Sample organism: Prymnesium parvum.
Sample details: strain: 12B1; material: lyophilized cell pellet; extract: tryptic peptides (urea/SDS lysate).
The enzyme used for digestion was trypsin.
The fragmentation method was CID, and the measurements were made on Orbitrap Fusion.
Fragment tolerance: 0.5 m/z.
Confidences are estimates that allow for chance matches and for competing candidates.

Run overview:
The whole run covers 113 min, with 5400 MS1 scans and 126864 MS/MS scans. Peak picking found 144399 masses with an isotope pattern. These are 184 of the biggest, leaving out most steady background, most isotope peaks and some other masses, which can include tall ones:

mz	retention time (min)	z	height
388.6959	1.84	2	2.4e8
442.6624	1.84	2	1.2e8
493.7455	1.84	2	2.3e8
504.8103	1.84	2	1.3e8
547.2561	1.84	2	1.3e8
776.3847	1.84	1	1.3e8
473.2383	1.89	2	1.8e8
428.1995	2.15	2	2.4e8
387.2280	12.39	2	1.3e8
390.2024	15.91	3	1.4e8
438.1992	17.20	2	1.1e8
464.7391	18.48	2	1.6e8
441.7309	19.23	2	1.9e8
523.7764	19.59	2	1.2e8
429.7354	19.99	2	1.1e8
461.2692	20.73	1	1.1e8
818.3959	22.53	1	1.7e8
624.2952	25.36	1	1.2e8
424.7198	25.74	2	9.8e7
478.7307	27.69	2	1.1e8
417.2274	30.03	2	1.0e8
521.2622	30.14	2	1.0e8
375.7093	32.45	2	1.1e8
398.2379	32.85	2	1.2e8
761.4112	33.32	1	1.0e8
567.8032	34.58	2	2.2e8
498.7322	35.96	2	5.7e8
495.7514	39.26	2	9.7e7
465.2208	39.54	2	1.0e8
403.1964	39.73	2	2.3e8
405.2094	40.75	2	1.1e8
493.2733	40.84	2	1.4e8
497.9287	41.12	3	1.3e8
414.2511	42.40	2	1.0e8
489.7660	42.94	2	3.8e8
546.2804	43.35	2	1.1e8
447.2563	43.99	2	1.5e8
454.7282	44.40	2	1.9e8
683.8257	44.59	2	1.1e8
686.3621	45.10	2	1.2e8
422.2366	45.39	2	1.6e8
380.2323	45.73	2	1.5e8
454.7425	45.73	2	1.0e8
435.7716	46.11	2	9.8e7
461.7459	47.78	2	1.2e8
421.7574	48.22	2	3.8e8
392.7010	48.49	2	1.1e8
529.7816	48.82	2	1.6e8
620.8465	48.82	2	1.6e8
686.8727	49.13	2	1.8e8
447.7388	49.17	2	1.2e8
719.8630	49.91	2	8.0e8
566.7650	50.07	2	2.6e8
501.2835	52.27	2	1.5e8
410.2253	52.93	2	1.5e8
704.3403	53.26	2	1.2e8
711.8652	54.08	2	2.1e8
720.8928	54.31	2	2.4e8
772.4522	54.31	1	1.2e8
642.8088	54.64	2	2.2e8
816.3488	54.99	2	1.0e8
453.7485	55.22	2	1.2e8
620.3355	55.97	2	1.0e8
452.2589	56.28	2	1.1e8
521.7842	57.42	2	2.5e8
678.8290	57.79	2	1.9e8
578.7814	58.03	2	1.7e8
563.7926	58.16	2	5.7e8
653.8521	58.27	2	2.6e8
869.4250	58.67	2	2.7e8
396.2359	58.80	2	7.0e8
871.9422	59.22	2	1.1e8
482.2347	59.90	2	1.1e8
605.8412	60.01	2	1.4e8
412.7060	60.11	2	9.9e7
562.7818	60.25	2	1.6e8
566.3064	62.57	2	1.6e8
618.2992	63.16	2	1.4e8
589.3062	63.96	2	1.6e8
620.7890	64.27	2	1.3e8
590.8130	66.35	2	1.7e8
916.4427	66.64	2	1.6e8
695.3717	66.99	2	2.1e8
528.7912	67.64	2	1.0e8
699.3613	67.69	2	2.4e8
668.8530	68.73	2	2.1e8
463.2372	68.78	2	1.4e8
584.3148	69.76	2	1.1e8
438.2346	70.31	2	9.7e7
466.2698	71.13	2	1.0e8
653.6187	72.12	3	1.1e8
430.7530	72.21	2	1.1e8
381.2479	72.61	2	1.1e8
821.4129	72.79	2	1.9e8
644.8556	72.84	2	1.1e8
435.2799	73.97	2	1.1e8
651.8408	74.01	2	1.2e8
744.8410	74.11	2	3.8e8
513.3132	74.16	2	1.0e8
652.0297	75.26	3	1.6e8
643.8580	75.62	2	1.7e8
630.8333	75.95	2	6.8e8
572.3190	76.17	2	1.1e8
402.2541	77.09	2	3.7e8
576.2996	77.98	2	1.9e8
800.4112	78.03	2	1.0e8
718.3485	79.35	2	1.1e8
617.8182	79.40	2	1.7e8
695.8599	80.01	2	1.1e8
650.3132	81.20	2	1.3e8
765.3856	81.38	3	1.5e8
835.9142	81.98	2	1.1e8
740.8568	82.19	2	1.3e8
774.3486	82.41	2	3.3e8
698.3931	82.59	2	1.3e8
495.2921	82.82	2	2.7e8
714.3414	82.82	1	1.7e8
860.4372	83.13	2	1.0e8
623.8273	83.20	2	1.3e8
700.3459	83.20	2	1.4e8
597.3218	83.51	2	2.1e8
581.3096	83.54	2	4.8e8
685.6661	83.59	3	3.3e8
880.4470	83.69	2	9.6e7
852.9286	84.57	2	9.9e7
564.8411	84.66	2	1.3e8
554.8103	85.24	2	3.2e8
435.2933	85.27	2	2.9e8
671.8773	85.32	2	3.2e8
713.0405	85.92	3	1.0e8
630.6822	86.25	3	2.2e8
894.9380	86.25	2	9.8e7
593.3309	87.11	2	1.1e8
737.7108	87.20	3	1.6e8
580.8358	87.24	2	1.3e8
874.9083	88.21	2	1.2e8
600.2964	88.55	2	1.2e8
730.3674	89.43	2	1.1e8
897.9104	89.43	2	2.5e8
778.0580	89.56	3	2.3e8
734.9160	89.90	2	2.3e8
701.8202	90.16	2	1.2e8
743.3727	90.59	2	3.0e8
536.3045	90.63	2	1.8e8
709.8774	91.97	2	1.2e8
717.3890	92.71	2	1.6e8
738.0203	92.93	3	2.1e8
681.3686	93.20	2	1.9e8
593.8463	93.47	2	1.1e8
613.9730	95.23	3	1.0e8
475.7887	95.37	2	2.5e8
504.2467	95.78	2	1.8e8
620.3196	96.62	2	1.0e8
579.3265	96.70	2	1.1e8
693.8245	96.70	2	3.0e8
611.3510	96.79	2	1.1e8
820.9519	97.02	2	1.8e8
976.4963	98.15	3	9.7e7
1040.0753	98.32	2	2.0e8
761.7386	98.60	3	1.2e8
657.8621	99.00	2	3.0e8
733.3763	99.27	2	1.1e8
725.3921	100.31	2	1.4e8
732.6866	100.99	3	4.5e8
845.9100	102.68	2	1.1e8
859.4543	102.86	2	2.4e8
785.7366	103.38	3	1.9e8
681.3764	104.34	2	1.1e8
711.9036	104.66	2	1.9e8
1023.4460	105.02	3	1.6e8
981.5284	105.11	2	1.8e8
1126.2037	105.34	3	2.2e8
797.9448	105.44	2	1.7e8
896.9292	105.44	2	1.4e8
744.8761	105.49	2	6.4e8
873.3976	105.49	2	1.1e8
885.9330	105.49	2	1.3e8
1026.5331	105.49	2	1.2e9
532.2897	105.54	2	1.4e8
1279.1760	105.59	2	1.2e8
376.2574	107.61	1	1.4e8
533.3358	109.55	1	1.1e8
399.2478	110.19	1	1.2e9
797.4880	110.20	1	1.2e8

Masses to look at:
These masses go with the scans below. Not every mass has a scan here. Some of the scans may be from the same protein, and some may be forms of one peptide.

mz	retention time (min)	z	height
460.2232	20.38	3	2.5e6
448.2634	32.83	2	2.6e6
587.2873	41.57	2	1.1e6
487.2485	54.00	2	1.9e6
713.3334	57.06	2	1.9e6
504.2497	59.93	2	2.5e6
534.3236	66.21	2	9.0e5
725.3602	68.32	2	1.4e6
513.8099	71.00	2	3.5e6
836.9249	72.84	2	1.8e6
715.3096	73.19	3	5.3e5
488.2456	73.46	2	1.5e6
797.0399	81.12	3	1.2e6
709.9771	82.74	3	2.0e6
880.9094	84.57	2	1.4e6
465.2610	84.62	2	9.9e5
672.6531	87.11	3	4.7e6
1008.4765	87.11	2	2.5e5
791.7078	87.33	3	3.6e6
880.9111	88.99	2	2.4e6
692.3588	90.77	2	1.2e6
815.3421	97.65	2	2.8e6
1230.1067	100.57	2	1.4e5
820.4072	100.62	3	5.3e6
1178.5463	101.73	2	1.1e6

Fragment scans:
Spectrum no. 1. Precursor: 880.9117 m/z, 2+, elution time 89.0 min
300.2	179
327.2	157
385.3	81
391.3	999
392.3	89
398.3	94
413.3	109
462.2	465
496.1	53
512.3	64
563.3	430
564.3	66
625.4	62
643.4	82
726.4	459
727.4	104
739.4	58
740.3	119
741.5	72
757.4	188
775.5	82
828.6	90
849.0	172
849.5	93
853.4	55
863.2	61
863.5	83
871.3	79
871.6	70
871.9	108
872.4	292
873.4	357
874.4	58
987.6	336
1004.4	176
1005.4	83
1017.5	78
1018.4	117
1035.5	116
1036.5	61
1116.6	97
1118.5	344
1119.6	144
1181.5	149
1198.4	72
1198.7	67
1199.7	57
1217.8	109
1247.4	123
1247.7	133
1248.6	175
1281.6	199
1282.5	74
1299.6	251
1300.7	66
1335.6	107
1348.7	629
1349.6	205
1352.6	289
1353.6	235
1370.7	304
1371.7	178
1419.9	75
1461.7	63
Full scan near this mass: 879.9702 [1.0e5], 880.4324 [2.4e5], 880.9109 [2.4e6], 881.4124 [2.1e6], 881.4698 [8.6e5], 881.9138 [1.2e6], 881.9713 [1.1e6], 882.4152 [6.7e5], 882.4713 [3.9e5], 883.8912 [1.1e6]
Candidate sequences:
- IGEITENMFYTAPM(ox)K (99%)
From: Uncharacterized protein (AB1Y20_020492, A0AB34JZH5)
Peak annotations:
- b3, 300.2
- a4, 385.3
- y3, 391.3
- y3+i, 392.3
- b4, 413.3
- y4, 462.2
- y5, 563.3
- y5+i, 564.3
- b6-H2O, 625.4
- b6, 643.4
- y6, 726.4
- y6+i, 727.4
- b7-H2O, 739.4
- b7-NH3, 740.3
- b7-NH3+i, 741.5
- b7, 757.4
- b8-NH3, 871.3
- precursor-H2O²⁺, 871.9
- y7, 873.4
- y7+i, 874.4
- y8, 1004.4
- y8+i, 1005.4
- b9-H2O, 1017.5
- b9-NH3, 1018.4
- b9, 1035.5
- b9+i, 1036.5
- y9, 1118.5
- y9+i, 1119.6
- b10-NH3, 1181.5
- b10, 1198.7
- b10+i, 1199.7
- b11-H2O, 1281.6
- b11, 1299.6
- b11+i, 1300.7
- y11, 1348.7
- y11+i, 1349.6
- b12-H2O, 1352.6
- b12, 1370.7
- b12+i, 1371.7
- y12, 1461.7

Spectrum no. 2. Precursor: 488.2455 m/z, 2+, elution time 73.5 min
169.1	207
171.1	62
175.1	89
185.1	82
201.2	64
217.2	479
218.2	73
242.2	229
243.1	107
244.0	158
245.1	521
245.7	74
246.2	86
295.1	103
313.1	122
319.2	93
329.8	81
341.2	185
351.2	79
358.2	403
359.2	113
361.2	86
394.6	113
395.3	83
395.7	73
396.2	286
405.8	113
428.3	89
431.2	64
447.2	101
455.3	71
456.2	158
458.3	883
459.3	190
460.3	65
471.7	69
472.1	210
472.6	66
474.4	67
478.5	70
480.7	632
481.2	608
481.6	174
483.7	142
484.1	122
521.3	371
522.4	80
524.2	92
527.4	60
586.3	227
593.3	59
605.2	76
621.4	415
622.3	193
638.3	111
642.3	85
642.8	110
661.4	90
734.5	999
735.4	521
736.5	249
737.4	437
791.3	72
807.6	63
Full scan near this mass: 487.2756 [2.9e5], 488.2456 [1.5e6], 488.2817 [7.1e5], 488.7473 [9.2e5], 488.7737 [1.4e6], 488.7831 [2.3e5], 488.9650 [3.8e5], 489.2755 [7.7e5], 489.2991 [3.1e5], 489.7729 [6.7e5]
Candidate sequences:
- AIGDPYSPR (30%)
From: Peptidase M23 domain-containing protein (AB1Y20_020132, A0AB34JWI4), if the peptide is right
Peak annotations:
- y1, 175.1
- b2, 185.1
- b3, 242.2
- y3-H2O, 341.2
- y7²⁺, 396.2
- y6, 734.5
- y6+i, 735.4
- y7, 791.3

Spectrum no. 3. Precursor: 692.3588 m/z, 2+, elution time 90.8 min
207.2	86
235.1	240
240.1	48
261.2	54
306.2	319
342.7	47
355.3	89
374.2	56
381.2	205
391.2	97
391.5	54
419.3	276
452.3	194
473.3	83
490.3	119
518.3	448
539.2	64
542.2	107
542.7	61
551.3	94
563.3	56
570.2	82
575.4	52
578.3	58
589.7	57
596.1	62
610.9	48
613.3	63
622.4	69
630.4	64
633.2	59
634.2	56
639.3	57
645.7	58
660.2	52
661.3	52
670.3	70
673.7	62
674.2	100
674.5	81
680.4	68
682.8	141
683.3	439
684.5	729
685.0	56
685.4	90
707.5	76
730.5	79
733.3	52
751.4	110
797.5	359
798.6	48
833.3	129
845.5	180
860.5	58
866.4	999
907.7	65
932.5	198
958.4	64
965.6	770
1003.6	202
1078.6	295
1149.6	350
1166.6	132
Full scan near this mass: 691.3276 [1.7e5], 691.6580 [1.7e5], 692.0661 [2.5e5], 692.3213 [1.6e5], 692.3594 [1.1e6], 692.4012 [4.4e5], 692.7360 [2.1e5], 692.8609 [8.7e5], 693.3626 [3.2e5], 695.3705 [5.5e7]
Candidate sequences:
- YAALVDEAVAYAK (99%)
From: Transaldolase (AB1Y20_023295, A0AB34JFS8)
Peak annotations:
- a2, 207.2
- b2, 235.1
- b3, 306.2
- y3, 381.2
- a4, 391.2
- b4, 419.3
- y4, 452.3
- a5, 490.3
- b5, 518.3
- y5, 551.3
- y11²⁺, 575.4
- y12²⁺, 610.9
- y6, 622.4
- precursor-H2O²⁺, 683.3
- y7, 751.4
- b8, 833.3
- y8, 866.4
- b9, 932.5
- y9, 965.6
- b10, 1003.6
- y10, 1078.6
- y11, 1149.6
- b11, 1166.6

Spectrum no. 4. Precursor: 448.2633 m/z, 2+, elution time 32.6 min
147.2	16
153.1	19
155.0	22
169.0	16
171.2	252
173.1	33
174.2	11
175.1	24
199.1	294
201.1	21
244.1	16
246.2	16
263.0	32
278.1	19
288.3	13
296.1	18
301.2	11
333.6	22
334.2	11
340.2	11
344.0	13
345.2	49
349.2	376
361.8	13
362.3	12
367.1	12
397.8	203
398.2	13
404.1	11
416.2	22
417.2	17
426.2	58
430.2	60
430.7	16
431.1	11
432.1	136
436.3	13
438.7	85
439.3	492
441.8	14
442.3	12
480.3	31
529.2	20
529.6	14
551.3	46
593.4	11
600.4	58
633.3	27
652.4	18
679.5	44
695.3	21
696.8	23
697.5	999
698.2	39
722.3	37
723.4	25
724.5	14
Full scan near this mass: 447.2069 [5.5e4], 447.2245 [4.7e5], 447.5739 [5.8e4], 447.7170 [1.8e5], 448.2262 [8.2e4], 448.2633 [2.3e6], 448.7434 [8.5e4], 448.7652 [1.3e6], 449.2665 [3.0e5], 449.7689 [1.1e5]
Candidate sequences:
- TPPAIATPK (99%)
From: Uncharacterized protein (AB1Y20_020492, A0AB34JZH5)
Peak annotations:
- a2, 171.2
- b2, 199.1
- y3, 345.2
- y7²⁺ or b4-H2O, 349.2
- y8²⁺, 397.8
- y4, 416.2
- precursor-H2O²⁺, 439.3
- b5, 480.3
- b6, 551.3
- y6, 600.4
- y7-H2O, 679.5
- y7, 697.5

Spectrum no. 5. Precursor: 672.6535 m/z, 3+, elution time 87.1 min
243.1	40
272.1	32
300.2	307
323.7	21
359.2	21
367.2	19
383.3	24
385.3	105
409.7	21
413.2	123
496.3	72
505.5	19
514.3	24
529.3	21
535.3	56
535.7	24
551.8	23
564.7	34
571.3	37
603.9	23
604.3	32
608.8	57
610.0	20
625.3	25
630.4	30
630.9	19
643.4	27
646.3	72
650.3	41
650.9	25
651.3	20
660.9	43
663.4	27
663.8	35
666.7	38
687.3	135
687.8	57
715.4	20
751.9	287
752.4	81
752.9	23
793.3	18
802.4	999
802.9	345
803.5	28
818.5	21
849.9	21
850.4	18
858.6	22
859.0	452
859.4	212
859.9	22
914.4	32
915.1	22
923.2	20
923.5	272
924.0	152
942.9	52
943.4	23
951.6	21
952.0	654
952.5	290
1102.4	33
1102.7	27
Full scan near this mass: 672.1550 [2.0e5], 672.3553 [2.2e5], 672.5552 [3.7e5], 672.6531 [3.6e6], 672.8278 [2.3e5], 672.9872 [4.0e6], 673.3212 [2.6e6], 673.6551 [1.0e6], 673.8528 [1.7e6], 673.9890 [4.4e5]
Compared with scan 1, the neutral mass is about 255.13 Da heavier. The peaks in common include scan 1's b3, b4 and b6. Shifted by that mass: that scan's y3 to 646.3 (y5 here), y5 to 818.5 (y7 here).
Candidate sequences:
- IGEITENMFYTAPMKDR (99%)
From: Uncharacterized protein (AB1Y20_020492, A0AB34JZH5)
Peak annotations:
- b3, 300.2
- a4, 385.3
- b4, 413.2
- b5-H2O, 496.3
- b5, 514.3
- y9²⁺, 564.7
- b6-H2O, 625.3
- y10²⁺, 630.4
- b6, 643.4
- y5, 646.3
- b11²⁺, 650.3
- y11²⁺, 687.3
- y12²⁺, 751.9
- y13²⁺, 802.4
- y7, 818.5
- y14²⁺, 859.0
- y15²⁺, 923.5
- y16²⁺, 952.0

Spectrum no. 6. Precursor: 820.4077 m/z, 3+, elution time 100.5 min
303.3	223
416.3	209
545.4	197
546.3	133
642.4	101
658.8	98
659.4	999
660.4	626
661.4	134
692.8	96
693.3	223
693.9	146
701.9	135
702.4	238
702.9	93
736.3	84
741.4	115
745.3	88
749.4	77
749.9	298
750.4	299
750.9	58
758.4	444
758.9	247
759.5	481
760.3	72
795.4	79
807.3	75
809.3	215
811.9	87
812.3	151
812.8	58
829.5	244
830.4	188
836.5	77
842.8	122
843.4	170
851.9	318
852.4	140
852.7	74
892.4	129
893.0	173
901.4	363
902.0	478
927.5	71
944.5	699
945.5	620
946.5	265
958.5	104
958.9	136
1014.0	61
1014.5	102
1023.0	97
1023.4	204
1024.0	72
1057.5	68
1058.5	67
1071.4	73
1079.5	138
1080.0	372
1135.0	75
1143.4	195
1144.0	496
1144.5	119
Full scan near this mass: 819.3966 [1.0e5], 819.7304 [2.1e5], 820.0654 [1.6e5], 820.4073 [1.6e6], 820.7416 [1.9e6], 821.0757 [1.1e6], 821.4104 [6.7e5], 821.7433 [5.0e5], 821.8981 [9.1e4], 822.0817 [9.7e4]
Candidate sequences:
- EALLHPYFTQDSIDAVNELQR (99%)
From: cyclin-dependent kinase (AB1Y20_009205, A0AB34K3X5)
Peak annotations:
- y2, 303.3
- y3, 416.3
- y4, 545.4
- y5-NH3, 642.4
- y5, 659.4
- b12²⁺, 701.9
- y6-NH3, 741.4
- y13²⁺, 745.3
- b13-H2O²⁺, 749.4
- y6 or b13²⁺, 758.4
- y7, 829.5
- b15²⁺, 851.9
- b16²⁺, 901.4
- y8-NH3, 927.5
- y8, 944.5
- y9, 1057.5
- b20²⁺, 1143.4

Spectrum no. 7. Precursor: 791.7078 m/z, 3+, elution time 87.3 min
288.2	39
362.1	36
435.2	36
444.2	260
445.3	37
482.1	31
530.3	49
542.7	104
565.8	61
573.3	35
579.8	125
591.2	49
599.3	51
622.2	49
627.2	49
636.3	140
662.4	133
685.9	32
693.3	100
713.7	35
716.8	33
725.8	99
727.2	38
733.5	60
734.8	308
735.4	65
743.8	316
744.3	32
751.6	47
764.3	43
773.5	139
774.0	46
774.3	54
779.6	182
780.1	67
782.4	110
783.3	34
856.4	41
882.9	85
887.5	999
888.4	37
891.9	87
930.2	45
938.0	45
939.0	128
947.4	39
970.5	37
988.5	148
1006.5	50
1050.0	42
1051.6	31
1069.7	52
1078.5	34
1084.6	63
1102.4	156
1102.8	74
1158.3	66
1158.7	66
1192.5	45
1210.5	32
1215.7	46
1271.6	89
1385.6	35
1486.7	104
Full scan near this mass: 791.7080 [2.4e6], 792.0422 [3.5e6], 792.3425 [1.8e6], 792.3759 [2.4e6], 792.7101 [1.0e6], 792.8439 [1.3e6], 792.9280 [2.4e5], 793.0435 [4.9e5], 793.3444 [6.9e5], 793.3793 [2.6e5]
Candidate sequences:
- C(cam)GGSTQPYHAVINTPGAGWMIR (99%)
From: Uncharacterized protein (AB1Y20_020492, A0AB34JZH5)
Peak annotations:
- y2, 288.2
- b4, 362.1
- y8²⁺, 444.2
- b10²⁺, 530.3
- b6-H2O, 573.3
- b11²⁺, 579.8
- b6, 591.2
- b12²⁺, 636.3
- y5, 662.4
- b13²⁺ or y13²⁺, 693.3
- y6, 733.5
- b14-H2O²⁺, 734.8
- b14²⁺, 743.8
- y7-NH3, 773.5
- b17²⁺, 856.4
- y16-H2O²⁺, 882.9
- y8, 887.5
- y8+i, 888.4
- y16²⁺, 891.9
- y9 or b9, 988.5
- y18²⁺, 1006.5
- y19²⁺, 1050.0
- y20²⁺, 1078.5
- y10-H2O, 1084.6
- y10, 1102.4
- b11, 1158.7
- y11, 1215.7
- b12, 1271.6
- b14, 1486.7

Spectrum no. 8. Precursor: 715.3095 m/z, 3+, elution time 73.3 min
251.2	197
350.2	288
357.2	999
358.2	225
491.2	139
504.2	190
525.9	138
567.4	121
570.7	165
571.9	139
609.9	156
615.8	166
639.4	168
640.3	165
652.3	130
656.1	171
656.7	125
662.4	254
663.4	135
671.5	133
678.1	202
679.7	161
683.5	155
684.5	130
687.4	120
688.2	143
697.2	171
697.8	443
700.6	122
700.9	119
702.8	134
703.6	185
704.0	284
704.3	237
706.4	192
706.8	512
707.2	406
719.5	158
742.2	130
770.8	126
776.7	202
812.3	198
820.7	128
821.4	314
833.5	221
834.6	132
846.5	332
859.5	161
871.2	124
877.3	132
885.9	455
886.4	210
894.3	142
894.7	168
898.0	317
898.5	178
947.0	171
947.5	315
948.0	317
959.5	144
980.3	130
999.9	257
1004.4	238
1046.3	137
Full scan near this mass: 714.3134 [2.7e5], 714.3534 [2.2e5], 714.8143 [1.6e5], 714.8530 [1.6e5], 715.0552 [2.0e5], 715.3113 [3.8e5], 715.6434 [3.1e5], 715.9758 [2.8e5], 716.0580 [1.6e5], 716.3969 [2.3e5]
Candidate sequences:
- C(cam)VHELSYDC(cam)M(ox)NGGTFPLK (99%)
From: Uncharacterized protein (AB1Y20_020492, A0AB34JZH5)
Peak annotations:
- y3, 357.2
- y3+i, 358.2
- y4, 504.2
- y10²⁺, 570.7
- b5, 639.4
- y6, 662.4
- y6+i, 663.4
- y7, 719.5
- b12²⁺, 742.2
- b13²⁺, 770.8
- b14²⁺, 820.7
- y8, 833.5
- y8+i, 834.6
- b15²⁺, 894.3
- b17²⁺, 999.9
- b8, 1004.4

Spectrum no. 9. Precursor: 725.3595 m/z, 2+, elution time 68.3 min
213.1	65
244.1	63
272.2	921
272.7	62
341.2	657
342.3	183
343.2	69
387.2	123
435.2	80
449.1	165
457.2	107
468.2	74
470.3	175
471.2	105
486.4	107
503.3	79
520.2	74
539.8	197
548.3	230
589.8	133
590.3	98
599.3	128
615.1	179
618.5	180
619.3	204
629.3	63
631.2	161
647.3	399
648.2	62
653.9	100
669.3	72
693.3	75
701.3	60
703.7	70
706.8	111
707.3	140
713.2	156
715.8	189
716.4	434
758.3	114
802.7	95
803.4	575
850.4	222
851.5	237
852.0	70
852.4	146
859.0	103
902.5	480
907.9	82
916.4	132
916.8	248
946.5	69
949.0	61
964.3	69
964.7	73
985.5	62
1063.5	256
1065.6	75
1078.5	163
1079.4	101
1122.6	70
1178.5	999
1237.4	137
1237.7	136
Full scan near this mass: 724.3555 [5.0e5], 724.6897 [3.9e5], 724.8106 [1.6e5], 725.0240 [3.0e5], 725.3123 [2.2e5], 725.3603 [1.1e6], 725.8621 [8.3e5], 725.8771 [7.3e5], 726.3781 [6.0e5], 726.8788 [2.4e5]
Candidate sequences:
- LVDGYVSTEVDPR (99%)
From: Transaldolase (AB1Y20_023295, A0AB34JFS8)
Peak annotations:
- b2, 213.1
- y2, 272.2
- y3, 387.2
- y4-H2O, 468.2
- a5, 520.2
- b5, 548.3
- y11²⁺ or a6, 619.3
- b6-H2O, 629.3
- b6, 647.3
- b6+i, 648.2
- y7, 803.4
- y8, 902.5
- b9-H2O, 946.5
- b9, 964.7
- b10, 1063.5
- y9, 1065.6
- y10, 1122.6
- b11, 1178.5
- y11, 1237.7

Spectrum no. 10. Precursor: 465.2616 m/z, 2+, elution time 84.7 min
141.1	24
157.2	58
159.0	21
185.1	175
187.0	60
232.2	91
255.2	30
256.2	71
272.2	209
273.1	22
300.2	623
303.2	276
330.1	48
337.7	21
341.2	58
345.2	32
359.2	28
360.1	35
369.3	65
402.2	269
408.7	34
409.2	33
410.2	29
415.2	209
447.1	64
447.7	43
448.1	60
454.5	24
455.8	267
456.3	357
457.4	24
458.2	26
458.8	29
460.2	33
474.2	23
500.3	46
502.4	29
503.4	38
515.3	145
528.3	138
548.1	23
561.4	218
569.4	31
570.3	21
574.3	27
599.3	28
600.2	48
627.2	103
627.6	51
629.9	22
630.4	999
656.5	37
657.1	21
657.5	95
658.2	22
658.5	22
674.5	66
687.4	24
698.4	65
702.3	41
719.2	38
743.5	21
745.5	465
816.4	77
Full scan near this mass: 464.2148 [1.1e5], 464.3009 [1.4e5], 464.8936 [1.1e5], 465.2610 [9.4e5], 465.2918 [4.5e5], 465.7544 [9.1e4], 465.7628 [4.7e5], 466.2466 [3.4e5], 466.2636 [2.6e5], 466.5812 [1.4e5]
Candidate sequences:
- LWDLVAGR (99%)
From: Pleiotropic regulator 1 (AB1Y20_006122, A0AB34J1P7)
Peak annotations:
- y1-H2O, 157.2
- y2, 232.2
- a2, 272.2
- b2, 300.2
- y3, 303.2
- y4, 402.2
- b3, 415.2
- precursor-H2O²⁺, 456.3
- a4, 500.3
- y5, 515.3
- b4, 528.3
- y6, 630.4
- b6, 698.4
- y7, 816.4

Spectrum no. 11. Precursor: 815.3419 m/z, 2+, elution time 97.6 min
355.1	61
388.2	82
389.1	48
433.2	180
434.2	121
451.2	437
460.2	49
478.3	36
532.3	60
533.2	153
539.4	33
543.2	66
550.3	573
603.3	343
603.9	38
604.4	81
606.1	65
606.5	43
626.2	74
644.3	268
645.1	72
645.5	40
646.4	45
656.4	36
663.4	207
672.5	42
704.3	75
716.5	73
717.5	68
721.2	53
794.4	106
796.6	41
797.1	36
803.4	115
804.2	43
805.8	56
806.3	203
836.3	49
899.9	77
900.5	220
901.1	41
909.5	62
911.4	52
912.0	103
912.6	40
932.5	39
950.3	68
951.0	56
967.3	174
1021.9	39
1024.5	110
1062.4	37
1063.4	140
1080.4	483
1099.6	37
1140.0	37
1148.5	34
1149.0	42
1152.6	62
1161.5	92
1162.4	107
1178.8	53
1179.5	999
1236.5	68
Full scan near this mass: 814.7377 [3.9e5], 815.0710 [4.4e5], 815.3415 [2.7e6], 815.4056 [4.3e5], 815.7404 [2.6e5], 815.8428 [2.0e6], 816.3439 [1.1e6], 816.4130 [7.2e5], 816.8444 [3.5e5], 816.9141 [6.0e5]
Candidate sequences:
- EYNAQDDMIVGGNGF (99%)
From: Uncharacterized protein (AB1Y20_020492, A0AB34JZH5)
Peak annotations:
- y5-H2O, 433.2
- y5, 451.2
- b4-H2O, 460.2
- b4, 478.3
- y6-H2O, 532.3
- y6-NH3, 533.2
- y6, 550.3
- b5, 606.1
- y7-NH3, 646.4
- y7, 663.4
- b6-NH3, 704.3
- b6, 721.2
- y8, 794.4
- precursor-H2O²⁺, 806.3
- b7, 836.3
- y9, 909.5
- b8-NH3, 950.3
- b8, 967.3
- y10, 1024.5
- b9-H2O, 1062.4
- b9-NH3, 1063.4
- b9, 1080.4
- y11, 1152.6
- b10-H2O, 1161.5
- b10-NH3, 1162.4
- b10, 1179.5
- b11, 1236.5

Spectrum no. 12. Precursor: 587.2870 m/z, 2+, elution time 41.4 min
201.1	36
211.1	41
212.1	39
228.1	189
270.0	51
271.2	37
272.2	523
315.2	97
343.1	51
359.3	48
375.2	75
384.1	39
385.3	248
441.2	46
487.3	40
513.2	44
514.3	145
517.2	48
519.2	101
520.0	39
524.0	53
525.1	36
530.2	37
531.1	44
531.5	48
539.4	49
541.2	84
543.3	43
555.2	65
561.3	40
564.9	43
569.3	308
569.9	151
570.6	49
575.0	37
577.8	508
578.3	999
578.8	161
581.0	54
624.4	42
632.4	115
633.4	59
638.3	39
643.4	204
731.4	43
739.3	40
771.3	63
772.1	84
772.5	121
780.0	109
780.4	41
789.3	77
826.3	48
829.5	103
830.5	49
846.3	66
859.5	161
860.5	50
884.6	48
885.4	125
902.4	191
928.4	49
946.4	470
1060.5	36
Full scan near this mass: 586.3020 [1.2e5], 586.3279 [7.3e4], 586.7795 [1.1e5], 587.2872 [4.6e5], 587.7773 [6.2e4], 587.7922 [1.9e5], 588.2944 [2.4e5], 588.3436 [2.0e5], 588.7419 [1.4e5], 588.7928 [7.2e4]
Candidate sequences:
- LNSSEEELPR (99%)
From: Transaldolase (AB1Y20_023295, A0AB34JFS8)
Peak annotations:
- b2-NH3, 211.1
- b2, 228.1
- y2, 272.2
- b3, 315.2
- y3, 385.3
- b5-H2O, 513.2
- y4, 514.3
- precursor-H2O²⁺, 578.3
- y5, 643.4
- b7-H2O, 771.3
- y6, 772.5
- b7, 789.3
- y7, 859.5
- y7+i, 860.5
- b8-NH3, 885.4
- b8, 902.4
- y8-H2O, 928.4
- y8, 946.4
- y9, 1060.5

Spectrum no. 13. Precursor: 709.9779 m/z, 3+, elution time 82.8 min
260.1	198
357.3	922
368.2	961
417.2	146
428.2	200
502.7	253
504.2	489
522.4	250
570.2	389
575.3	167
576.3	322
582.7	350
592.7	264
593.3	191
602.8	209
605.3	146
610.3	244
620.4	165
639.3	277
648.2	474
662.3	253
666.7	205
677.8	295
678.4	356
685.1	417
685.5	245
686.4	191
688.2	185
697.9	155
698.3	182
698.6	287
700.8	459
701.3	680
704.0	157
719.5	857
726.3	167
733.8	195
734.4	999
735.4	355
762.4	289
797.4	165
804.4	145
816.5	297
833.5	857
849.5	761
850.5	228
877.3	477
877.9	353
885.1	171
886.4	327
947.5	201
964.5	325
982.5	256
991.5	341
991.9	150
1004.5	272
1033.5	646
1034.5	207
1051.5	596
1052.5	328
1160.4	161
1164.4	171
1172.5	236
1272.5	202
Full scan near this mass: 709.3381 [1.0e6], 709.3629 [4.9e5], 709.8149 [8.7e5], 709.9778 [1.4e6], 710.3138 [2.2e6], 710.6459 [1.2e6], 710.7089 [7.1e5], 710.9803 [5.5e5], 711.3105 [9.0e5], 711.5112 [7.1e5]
Relative to scan 8, this peptide measures about 15.99 Da lighter. Recurring here: that scan's b5, b8, y3, y4, y6, y7 and y8. Moved by the same mass, divided by the ion's charge: scan 8's b12²⁺ to 733.8, b13²⁺ to 762.4, b15²⁺ to 886.4, b17²⁺ to 991.5.
Candidate sequences:
- C(cam)VHELSYDC(cam)MNGGTFPLK (99%)
From: Uncharacterized protein (AB1Y20_020492, A0AB34JZH5)
Peak annotations:
- b2 or y2, 260.1
- y3, 357.3
- b8²⁺, 502.7
- y4, 504.2
- b9²⁺, 582.7
- y5, 605.3
- y11²⁺, 620.4
- b5, 639.3
- b10²⁺, 648.2
- y6, 662.3
- precursor-H2O³⁺, 704.0
- y7, 719.5
- b6, 726.3
- b12²⁺, 733.8
- b13²⁺, 762.4
- y8, 833.5
- b15-H2O²⁺, 877.3
- b15²⁺, 886.4
- y9-NH3, 947.5
- y9, 964.5
- b17-H2O²⁺, 982.5
- b17²⁺, 991.5
- b8, 1004.5
- b9, 1164.4

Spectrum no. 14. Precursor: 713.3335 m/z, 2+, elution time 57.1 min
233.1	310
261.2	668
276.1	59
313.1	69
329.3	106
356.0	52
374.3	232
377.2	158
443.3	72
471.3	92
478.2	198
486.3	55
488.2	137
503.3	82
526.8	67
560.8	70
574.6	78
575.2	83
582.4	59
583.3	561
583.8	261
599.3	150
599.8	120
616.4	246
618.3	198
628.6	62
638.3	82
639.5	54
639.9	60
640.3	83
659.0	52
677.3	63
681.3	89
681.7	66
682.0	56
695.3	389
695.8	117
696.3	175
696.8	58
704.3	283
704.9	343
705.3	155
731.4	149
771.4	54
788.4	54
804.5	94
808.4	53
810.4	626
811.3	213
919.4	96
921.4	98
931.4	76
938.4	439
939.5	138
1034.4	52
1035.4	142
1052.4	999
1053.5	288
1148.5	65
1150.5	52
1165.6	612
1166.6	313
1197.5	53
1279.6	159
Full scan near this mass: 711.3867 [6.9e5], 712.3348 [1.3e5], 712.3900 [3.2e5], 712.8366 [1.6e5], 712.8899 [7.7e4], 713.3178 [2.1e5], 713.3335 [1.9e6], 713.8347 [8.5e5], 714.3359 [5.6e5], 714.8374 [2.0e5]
Candidate sequences:
- FLLNQDGC(cam)TTEK (99%)
From: Transaldolase (AB1Y20_023295, A0AB34JFS8)
Peak annotations:
- a2, 233.1
- b2, 261.2
- y2, 276.1
- b3, 374.3
- y3, 377.2
- b4-NH3, 471.3
- y4, 478.2
- b4, 488.2
- y9²⁺, 526.8
- y10²⁺, 583.3
- b5-NH3, 599.3
- b5, 616.4
- y5, 638.3
- y11²⁺, 639.9
- y6-H2O, 677.3
- y6, 695.3
- precursor-H2O²⁺, 704.3
- b6, 731.4
- b7-NH3, 771.4
- b7, 788.4
- y7, 810.4
- y7+i, 811.3
- y8-NH3, 921.4
- b8-NH3, 931.4
- y8, 938.4
- y8+i, 939.5
- y9-H2O, 1034.4
- y9-NH3, 1035.4
- y9, 1052.4
- y9+i, 1053.5
- y10-NH3, 1148.5
- b10, 1150.5
- y10, 1165.6
- y10+i, 1166.6
- b11, 1279.6

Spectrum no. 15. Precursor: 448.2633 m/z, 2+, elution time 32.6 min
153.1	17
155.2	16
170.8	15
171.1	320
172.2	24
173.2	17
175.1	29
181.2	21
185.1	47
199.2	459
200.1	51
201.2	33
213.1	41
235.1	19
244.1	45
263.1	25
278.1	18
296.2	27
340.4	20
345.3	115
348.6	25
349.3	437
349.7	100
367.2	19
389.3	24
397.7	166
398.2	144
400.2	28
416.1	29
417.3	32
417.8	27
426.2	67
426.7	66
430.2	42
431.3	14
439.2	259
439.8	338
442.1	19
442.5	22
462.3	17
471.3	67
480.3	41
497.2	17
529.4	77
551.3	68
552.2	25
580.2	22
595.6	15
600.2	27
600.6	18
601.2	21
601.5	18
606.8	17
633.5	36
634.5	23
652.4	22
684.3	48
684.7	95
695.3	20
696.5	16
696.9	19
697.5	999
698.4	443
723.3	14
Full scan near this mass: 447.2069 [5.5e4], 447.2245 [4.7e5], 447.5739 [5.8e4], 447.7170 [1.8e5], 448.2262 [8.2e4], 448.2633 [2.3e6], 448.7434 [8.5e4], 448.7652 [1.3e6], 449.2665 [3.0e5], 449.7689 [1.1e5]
Same precursor as scan 4 and at about the same time. Shared peaks include that scan's b2, b5, b6, y3, y7 and y8²⁺.
Candidate sequences:
- TPPAIATPK (99%)
From: Uncharacterized protein (AB1Y20_020492, A0AB34JZH5)
Peak annotations:
- a2, 171.1
- b2-H2O, 181.2
- b2, 199.2
- b3, 296.2
- y3, 345.3
- y7²⁺ or b4-H2O, 349.3
- y8²⁺, 397.7
- precursor-H2O²⁺, 439.8
- b5, 480.3
- y5, 529.4
- b6, 551.3
- b6+i, 552.2
- b7, 652.4
- y7, 697.5
- y7+i, 698.4

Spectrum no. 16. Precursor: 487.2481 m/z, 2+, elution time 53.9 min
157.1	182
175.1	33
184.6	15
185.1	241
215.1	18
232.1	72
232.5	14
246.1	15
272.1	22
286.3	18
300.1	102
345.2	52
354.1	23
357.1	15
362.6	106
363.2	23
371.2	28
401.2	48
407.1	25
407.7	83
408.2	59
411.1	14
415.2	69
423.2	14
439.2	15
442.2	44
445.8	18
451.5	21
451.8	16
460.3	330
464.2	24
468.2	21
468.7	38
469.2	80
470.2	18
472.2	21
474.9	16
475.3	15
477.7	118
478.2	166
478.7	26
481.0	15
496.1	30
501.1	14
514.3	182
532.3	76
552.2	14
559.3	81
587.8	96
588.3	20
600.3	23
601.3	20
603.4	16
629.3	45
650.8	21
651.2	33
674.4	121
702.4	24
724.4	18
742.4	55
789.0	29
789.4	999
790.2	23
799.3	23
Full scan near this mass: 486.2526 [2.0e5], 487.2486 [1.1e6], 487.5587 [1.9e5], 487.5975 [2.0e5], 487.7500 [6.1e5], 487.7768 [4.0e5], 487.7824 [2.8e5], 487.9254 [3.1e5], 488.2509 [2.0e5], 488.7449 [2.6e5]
Candidate sequences:
- AIDDVDLGR (99%)
From: Uncharacterized protein (AB1Y20_017150, A0AB34ICR4)
Peak annotations:
- a2 or y1-H2O, 157.1
- y1, 175.1
- b2, 185.1
- y2, 232.1
- a3, 272.1
- b3, 300.1
- y3, 345.2
- b4, 415.2
- y4, 460.3
- precursor-H2O²⁺, 478.2
- b5, 514.3
- y5, 559.3
- b6, 629.3
- y6, 674.4
- b7, 742.4
- y7, 789.4
- y7+i, 790.2
- b8, 799.3

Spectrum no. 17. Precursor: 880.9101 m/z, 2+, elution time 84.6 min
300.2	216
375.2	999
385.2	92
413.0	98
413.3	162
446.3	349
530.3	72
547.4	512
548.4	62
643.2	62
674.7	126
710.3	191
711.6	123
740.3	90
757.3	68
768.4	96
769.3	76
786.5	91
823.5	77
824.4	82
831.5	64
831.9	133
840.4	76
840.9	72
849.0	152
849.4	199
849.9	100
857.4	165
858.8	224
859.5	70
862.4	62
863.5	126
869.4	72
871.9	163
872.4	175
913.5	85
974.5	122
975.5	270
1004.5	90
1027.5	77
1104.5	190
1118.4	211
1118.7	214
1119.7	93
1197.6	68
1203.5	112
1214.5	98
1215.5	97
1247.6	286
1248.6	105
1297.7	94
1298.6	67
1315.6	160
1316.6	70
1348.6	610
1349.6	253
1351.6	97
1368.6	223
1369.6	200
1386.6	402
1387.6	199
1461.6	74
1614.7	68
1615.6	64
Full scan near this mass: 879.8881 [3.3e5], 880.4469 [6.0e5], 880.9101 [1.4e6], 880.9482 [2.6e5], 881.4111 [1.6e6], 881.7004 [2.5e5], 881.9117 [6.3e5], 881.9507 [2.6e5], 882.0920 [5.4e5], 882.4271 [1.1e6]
The same precursor as scan 1, but 4 min earlier. A modification may sit on another residue here, which would move the fragments between the two sites. Shared peaks include scan 1's b3, b4, b6, b7, y8, y9, y11 and y12.
Candidate sequences:
- IGEITENM(ox)FYTAPMK (99%)
From: Uncharacterized protein (AB1Y20_020492, A0AB34JZH5)
Peak annotations:
- b3, 300.2
- y3, 375.2
- a4, 385.2
- b4, 413.3
- y4, 446.3
- y5-NH3, 530.3
- y5, 547.4
- y5+i, 548.4
- b6, 643.2
- y11²⁺, 674.7
- y6, 710.3
- b7-NH3, 740.3
- b7, 757.3
- y14²⁺, 824.4
- y7-NH3, 840.4
- y7, 857.4
- precursor-H2O²⁺, 871.9
- y8, 1004.5
- y9, 1118.7
- y9+i, 1119.7
- b10-NH3, 1197.6
- b10, 1214.5
- y10, 1247.6
- y10+i, 1248.6
- b11-H2O, 1297.7
- b11, 1315.6
- b11+i, 1316.6
- y11, 1348.6
- y11+i, 1349.6
- b12-H2O, 1368.6
- b12, 1386.6
- b12+i, 1387.6
- y12, 1461.6
- b14, 1614.7
- b14+i, 1615.6

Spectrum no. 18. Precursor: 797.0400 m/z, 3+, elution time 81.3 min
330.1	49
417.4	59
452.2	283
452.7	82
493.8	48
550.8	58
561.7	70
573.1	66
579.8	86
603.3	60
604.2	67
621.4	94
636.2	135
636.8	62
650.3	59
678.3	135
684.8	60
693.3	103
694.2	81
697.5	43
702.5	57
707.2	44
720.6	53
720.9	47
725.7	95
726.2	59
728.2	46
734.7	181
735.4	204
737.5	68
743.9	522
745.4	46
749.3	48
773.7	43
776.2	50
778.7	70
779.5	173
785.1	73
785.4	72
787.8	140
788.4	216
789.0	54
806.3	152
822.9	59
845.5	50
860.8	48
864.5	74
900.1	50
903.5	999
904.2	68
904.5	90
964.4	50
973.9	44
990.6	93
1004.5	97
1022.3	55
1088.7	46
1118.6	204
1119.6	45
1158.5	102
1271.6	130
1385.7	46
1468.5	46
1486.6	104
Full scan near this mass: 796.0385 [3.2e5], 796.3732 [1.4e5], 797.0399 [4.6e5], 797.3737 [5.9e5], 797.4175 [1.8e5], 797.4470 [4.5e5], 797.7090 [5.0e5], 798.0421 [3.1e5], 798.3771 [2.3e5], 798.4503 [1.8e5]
Relative to scan 7, this peptide measures about 16.00 Da heavier. Recurring here: that scan's b11, b11²⁺, b12, b12²⁺, b14 and b14²⁺. Shifted by that mass, divided by the ion's charge: scan 7's y5 to 678.3, y6 to 749.3, y8 to 903.5, y8²⁺ to 452.2, y10 to 1118.6.
Candidate sequences:
- C(cam)GGSTQPYHAVINTPGAGWM(ox)IR (90%)
From: Uncharacterized protein (AB1Y20_020492, A0AB34JZH5)
Peak annotations:
- y8²⁺, 452.2
- b6-H2O, 573.1
- b11²⁺, 579.8
- y4-H2O, 603.3
- y4, 621.4
- b12²⁺, 636.2
- y5, 678.3
- b13²⁺, 693.3
- b14-H2O²⁺, 734.7
- b14²⁺, 743.9
- y6, 749.3
- y7-H2O, 788.4
- y7, 806.3
- y16²⁺, 900.1
- y8, 903.5
- y9, 1004.5
- y10, 1118.6
- y10+i, 1119.6
- b11, 1158.5
- b12, 1271.6
- b13, 1385.7
- b14, 1486.6

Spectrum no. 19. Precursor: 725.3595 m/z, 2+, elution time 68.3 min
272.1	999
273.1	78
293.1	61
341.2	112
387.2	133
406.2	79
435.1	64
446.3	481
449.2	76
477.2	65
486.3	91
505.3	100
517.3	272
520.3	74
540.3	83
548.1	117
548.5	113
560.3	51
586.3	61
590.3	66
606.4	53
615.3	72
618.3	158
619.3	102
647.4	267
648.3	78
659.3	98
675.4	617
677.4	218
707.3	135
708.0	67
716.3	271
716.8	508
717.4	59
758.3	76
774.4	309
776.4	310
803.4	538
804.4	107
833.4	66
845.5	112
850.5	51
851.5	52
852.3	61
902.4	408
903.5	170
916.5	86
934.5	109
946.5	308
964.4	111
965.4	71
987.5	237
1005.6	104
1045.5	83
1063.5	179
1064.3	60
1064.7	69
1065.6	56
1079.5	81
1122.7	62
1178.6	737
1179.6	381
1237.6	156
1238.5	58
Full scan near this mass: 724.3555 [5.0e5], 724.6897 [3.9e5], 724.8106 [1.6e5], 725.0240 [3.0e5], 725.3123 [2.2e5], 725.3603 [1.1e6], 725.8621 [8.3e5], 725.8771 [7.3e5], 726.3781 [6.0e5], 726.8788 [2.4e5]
The same precursor as scan 9 and at about the same time. The peaks in common include that scan's b9, b10, b11, y2, y3, y7, y8 and y11.
Candidate sequences:
- LVDGYVSTEVDPR (99%)
From: Transaldolase (AB1Y20_023295, A0AB34JFS8)
Peak annotations:
- y2, 272.1
- y3, 387.2
- y4, 486.3
- a5, 520.3
- b5, 548.5
- y5, 615.3
- b6, 647.4
- b6+i, 648.3
- precursor-H2O²⁺, 716.8
- y7, 803.4
- y7+i, 804.4
- y8, 902.4
- y8+i, 903.5
- b9-H2O, 946.5
- b9, 964.4
- b9+i, 965.4
- b10-H2O, 1045.5
- b10, 1063.5
- b10+i, 1064.3
- b11, 1178.6
- b11+i, 1179.6
- y11, 1237.6
- y11+i, 1238.5

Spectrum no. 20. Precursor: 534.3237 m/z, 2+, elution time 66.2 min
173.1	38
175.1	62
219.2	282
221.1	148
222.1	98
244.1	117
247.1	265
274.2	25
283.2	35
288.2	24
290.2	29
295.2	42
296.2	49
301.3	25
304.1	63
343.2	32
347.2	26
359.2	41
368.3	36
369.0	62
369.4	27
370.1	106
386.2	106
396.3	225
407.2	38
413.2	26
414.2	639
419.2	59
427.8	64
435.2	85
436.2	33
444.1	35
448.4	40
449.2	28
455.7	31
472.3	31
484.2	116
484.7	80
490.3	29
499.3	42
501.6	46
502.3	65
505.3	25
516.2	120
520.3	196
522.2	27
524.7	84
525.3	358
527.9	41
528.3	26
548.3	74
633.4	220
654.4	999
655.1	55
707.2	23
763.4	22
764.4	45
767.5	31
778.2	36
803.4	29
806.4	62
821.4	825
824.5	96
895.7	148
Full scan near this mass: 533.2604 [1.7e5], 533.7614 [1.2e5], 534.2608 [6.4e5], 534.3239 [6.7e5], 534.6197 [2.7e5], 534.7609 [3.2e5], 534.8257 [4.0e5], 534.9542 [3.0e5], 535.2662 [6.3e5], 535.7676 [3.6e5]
Candidate sequences:
- TAAGLPPLTVK (99%)
From: Erythromycin biosynthesis protein CIII-like C-terminal domain-containing protein (AB1Y20_009669, A0AB34K112)
Peak annotations:
- b2, 173.1
- b3, 244.1
- b4-H2O, 283.2
- b4, 301.3
- y3, 347.2
- a5, 386.2
- b5-H2O, 396.3
- b5, 414.2
- precursor-H2O²⁺, 525.3
- y6, 654.4
- y7, 767.5
- y8, 824.5
- y9, 895.7

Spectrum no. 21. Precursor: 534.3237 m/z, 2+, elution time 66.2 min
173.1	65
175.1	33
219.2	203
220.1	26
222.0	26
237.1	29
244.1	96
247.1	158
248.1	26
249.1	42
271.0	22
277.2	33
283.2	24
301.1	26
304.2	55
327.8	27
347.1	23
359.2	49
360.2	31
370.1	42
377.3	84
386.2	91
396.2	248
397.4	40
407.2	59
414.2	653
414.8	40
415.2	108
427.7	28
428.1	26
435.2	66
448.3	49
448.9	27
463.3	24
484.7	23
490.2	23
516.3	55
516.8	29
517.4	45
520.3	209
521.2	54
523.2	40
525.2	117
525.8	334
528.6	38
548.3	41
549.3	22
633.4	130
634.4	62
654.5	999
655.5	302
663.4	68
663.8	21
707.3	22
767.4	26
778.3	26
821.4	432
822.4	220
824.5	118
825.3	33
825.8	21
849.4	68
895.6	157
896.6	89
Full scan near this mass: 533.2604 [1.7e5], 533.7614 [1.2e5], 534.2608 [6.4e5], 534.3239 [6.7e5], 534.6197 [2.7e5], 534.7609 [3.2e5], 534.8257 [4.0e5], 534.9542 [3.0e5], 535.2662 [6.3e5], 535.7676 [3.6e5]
Same precursor as scan 20 and at about the same time. Recurring here: that scan's b2, b3, b4, b5, y6, y7, y8 and y9.
Candidate sequences:
- TAAGLPPLTVK (99%)
From: Erythromycin biosynthesis protein CIII-like C-terminal domain-containing protein (AB1Y20_009669, A0AB34K112)
Peak annotations:
- b2, 173.1
- b3, 244.1
- b4-H2O, 283.2
- b4, 301.1
- y6²⁺, 327.8
- a5, 386.2
- b5-H2O, 396.2
- b5-H2O+i, 397.4
- b5, 414.2
- precursor-H2O²⁺, 525.8
- y6, 654.5
- y6+i, 655.5
- y7, 767.4
- y8, 824.5
- y8+i, 825.3
- y9, 895.6
- y9+i, 896.6

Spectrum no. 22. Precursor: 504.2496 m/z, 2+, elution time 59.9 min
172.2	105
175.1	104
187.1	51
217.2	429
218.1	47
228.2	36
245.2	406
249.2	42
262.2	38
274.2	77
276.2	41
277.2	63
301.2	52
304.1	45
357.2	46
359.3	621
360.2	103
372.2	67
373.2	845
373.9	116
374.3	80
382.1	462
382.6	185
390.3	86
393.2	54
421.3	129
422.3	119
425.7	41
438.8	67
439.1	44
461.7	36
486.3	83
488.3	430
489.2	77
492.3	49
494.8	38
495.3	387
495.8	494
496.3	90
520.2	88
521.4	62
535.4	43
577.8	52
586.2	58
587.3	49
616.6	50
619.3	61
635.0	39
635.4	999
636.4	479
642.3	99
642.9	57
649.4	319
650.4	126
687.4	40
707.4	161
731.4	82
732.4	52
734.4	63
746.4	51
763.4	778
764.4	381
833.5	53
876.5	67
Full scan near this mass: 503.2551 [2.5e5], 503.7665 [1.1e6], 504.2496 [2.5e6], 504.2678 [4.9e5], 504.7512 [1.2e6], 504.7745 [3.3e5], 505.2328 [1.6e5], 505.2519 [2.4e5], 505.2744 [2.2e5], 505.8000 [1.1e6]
Candidate sequences:
- MLQFEPSR (99%)
From: cyclin-dependent kinase (AB1Y20_009205, A0AB34K3X5)
Peak annotations:
- y1, 175.1
- a2, 217.2
- b2, 245.2
- y2, 262.2
- y3, 359.3
- y3+i, 360.2
- b3, 373.2
- y6²⁺, 382.1
- y7²⁺, 438.8
- y4, 488.3
- y4+i, 489.2
- a4, 492.3
- precursor-H2O²⁺, 495.3
- b4, 520.2
- y5, 635.4
- y5+i, 636.4
- b5, 649.4
- b5+i, 650.4
- y6, 763.4
- y6+i, 764.4
- b7, 833.5
- y7, 876.5

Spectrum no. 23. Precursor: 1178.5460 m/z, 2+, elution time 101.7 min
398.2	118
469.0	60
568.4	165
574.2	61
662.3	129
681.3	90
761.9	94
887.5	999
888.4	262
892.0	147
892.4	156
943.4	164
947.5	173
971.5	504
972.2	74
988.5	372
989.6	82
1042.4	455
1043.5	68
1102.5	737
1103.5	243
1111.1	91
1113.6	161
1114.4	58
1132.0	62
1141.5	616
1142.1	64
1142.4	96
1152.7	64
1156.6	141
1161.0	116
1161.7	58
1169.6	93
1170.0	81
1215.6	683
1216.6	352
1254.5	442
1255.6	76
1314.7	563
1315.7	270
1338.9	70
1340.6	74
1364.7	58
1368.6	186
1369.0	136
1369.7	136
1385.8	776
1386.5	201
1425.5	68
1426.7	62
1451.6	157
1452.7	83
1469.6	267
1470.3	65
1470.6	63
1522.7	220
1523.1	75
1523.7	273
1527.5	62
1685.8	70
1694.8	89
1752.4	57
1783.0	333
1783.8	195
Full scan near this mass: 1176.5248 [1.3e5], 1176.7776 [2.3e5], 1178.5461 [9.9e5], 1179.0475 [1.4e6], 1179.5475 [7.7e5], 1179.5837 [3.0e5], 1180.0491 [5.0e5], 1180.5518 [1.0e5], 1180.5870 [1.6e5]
Candidate sequences:
- C(pyrocam)GGSTQPYHAVINTPGAGWMIR (35%)
From: Uncharacterized protein (AB1Y20_020492, A0AB34JZH5), if the peptide is right
Peak annotations:
- b6, 574.2
- y5, 662.3
- y14²⁺, 761.9
- y8, 887.5
- y8+i, 888.4
- y16²⁺, 892.0
- a9, 943.4
- b9, 971.5
- y9, 988.5
- y9+i, 989.6
- b10, 1042.4
- b10+i, 1043.5
- y10, 1102.5
- y10+i, 1103.5
- b11, 1141.5
- precursor-H2O²⁺, 1169.6
- y11, 1215.6
- y11+i, 1216.6
- b12, 1254.5
- b12+i, 1255.6
- y12, 1314.7
- y12+i, 1315.7
- a13, 1340.6
- b13, 1368.6
- y13, 1385.8
- b14-H2O, 1451.6
- b14, 1469.6
- y14, 1522.7
- y15, 1685.8
- b17, 1694.8
- y16, 1783.0

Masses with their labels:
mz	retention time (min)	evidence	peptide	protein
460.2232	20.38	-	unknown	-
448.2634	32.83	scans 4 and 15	TPPAIATPK	Uncharacterized protein (A0AB34JZH5)
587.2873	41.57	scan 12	LNSSEEELPR	Transaldolase (A0AB34JFS8)
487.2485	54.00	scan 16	AIDDVDLGR	Uncharacterized protein (A0AB34ICR4)
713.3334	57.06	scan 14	FLLNQDGC(cam)TTEK	Transaldolase (A0AB34JFS8)
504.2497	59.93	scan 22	MLQFEPSR	cyclin-dependent kinase (A0AB34K3X5)
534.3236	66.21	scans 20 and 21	TAAGLPPLTVK	Erythromycin biosynthesis protein CIII-like C-terminal domain-containing protein (A0AB34K112)
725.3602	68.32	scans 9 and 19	LVDGYVSTEVDPR	Transaldolase (A0AB34JFS8)
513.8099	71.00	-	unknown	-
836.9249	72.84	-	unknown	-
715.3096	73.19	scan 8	C(cam)VHELSYDC(cam)M(ox)NGGTFPLK	Uncharacterized protein (A0AB34JZH5)
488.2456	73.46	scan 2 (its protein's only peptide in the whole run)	AIGDPYSPR (only a guess)	Peptidase M23 domain-containing protein (A0AB34JWI4), if the peptide is right (rests on one peptide)
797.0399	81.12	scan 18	C(cam)GGSTQPYHAVINTPGAGWM(ox)IR	Uncharacterized protein (A0AB34JZH5)
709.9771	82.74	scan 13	C(cam)VHELSYDC(cam)MNGGTFPLK	Uncharacterized protein (A0AB34JZH5)
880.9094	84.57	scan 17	IGEITENM(ox)FYTAPMK	Uncharacterized protein (A0AB34JZH5)
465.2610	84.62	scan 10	LWDLVAGR	Pleiotropic regulator 1 (A0AB34J1P7)
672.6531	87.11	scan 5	IGEITENMFYTAPMKDR	Uncharacterized protein (A0AB34JZH5)
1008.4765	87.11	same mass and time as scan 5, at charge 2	IGEITENMFYTAPMKDR	Uncharacterized protein (A0AB34JZH5)
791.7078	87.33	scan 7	C(cam)GGSTQPYHAVINTPGAGWMIR	Uncharacterized protein (A0AB34JZH5)
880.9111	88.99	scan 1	IGEITENMFYTAPM(ox)K	Uncharacterized protein (A0AB34JZH5)
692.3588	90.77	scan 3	YAALVDEAVAYAK	Transaldolase (A0AB34JFS8)
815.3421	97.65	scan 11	EYNAQDDMIVGGNGF	Uncharacterized protein (A0AB34JZH5)
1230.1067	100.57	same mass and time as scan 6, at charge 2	EALLHPYFTQDSIDAVNELQR	cyclin-dependent kinase (A0AB34K3X5)
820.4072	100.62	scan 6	EALLHPYFTQDSIDAVNELQR	cyclin-dependent kinase (A0AB34K3X5)
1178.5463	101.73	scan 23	C(pyrocam)GGSTQPYHAVINTPGAGWMIR (only a guess)	Uncharacterized protein (A0AB34JZH5), if the peptide is right

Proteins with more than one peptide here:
- Scans 1, 4, 5, 7, 8, 11, 13, 15, 17 and 18: 6 peptides of Uncharacterized protein (AB1Y20_020492, A0AB34JZH5). These scans cover residues 70-78, 141-158, 197-213, 274-295 and 319-333 of its 333 residues. Scan 23 may belong here too.
- Scans 3, 9, 12, 14 and 19: 4 peptides of Transaldolase (AB1Y20_023295, A0AB34JFS8). These scans cover residues 92-104, 132-144, 305-314 and 342-353 of its 378 residues.
- Scans 6 and 22: 2 peptides of cyclin-dependent kinase (AB1Y20_009205, A0AB34K3X5). These scans cover residues 270-277 and 283-303 of its 308 residues.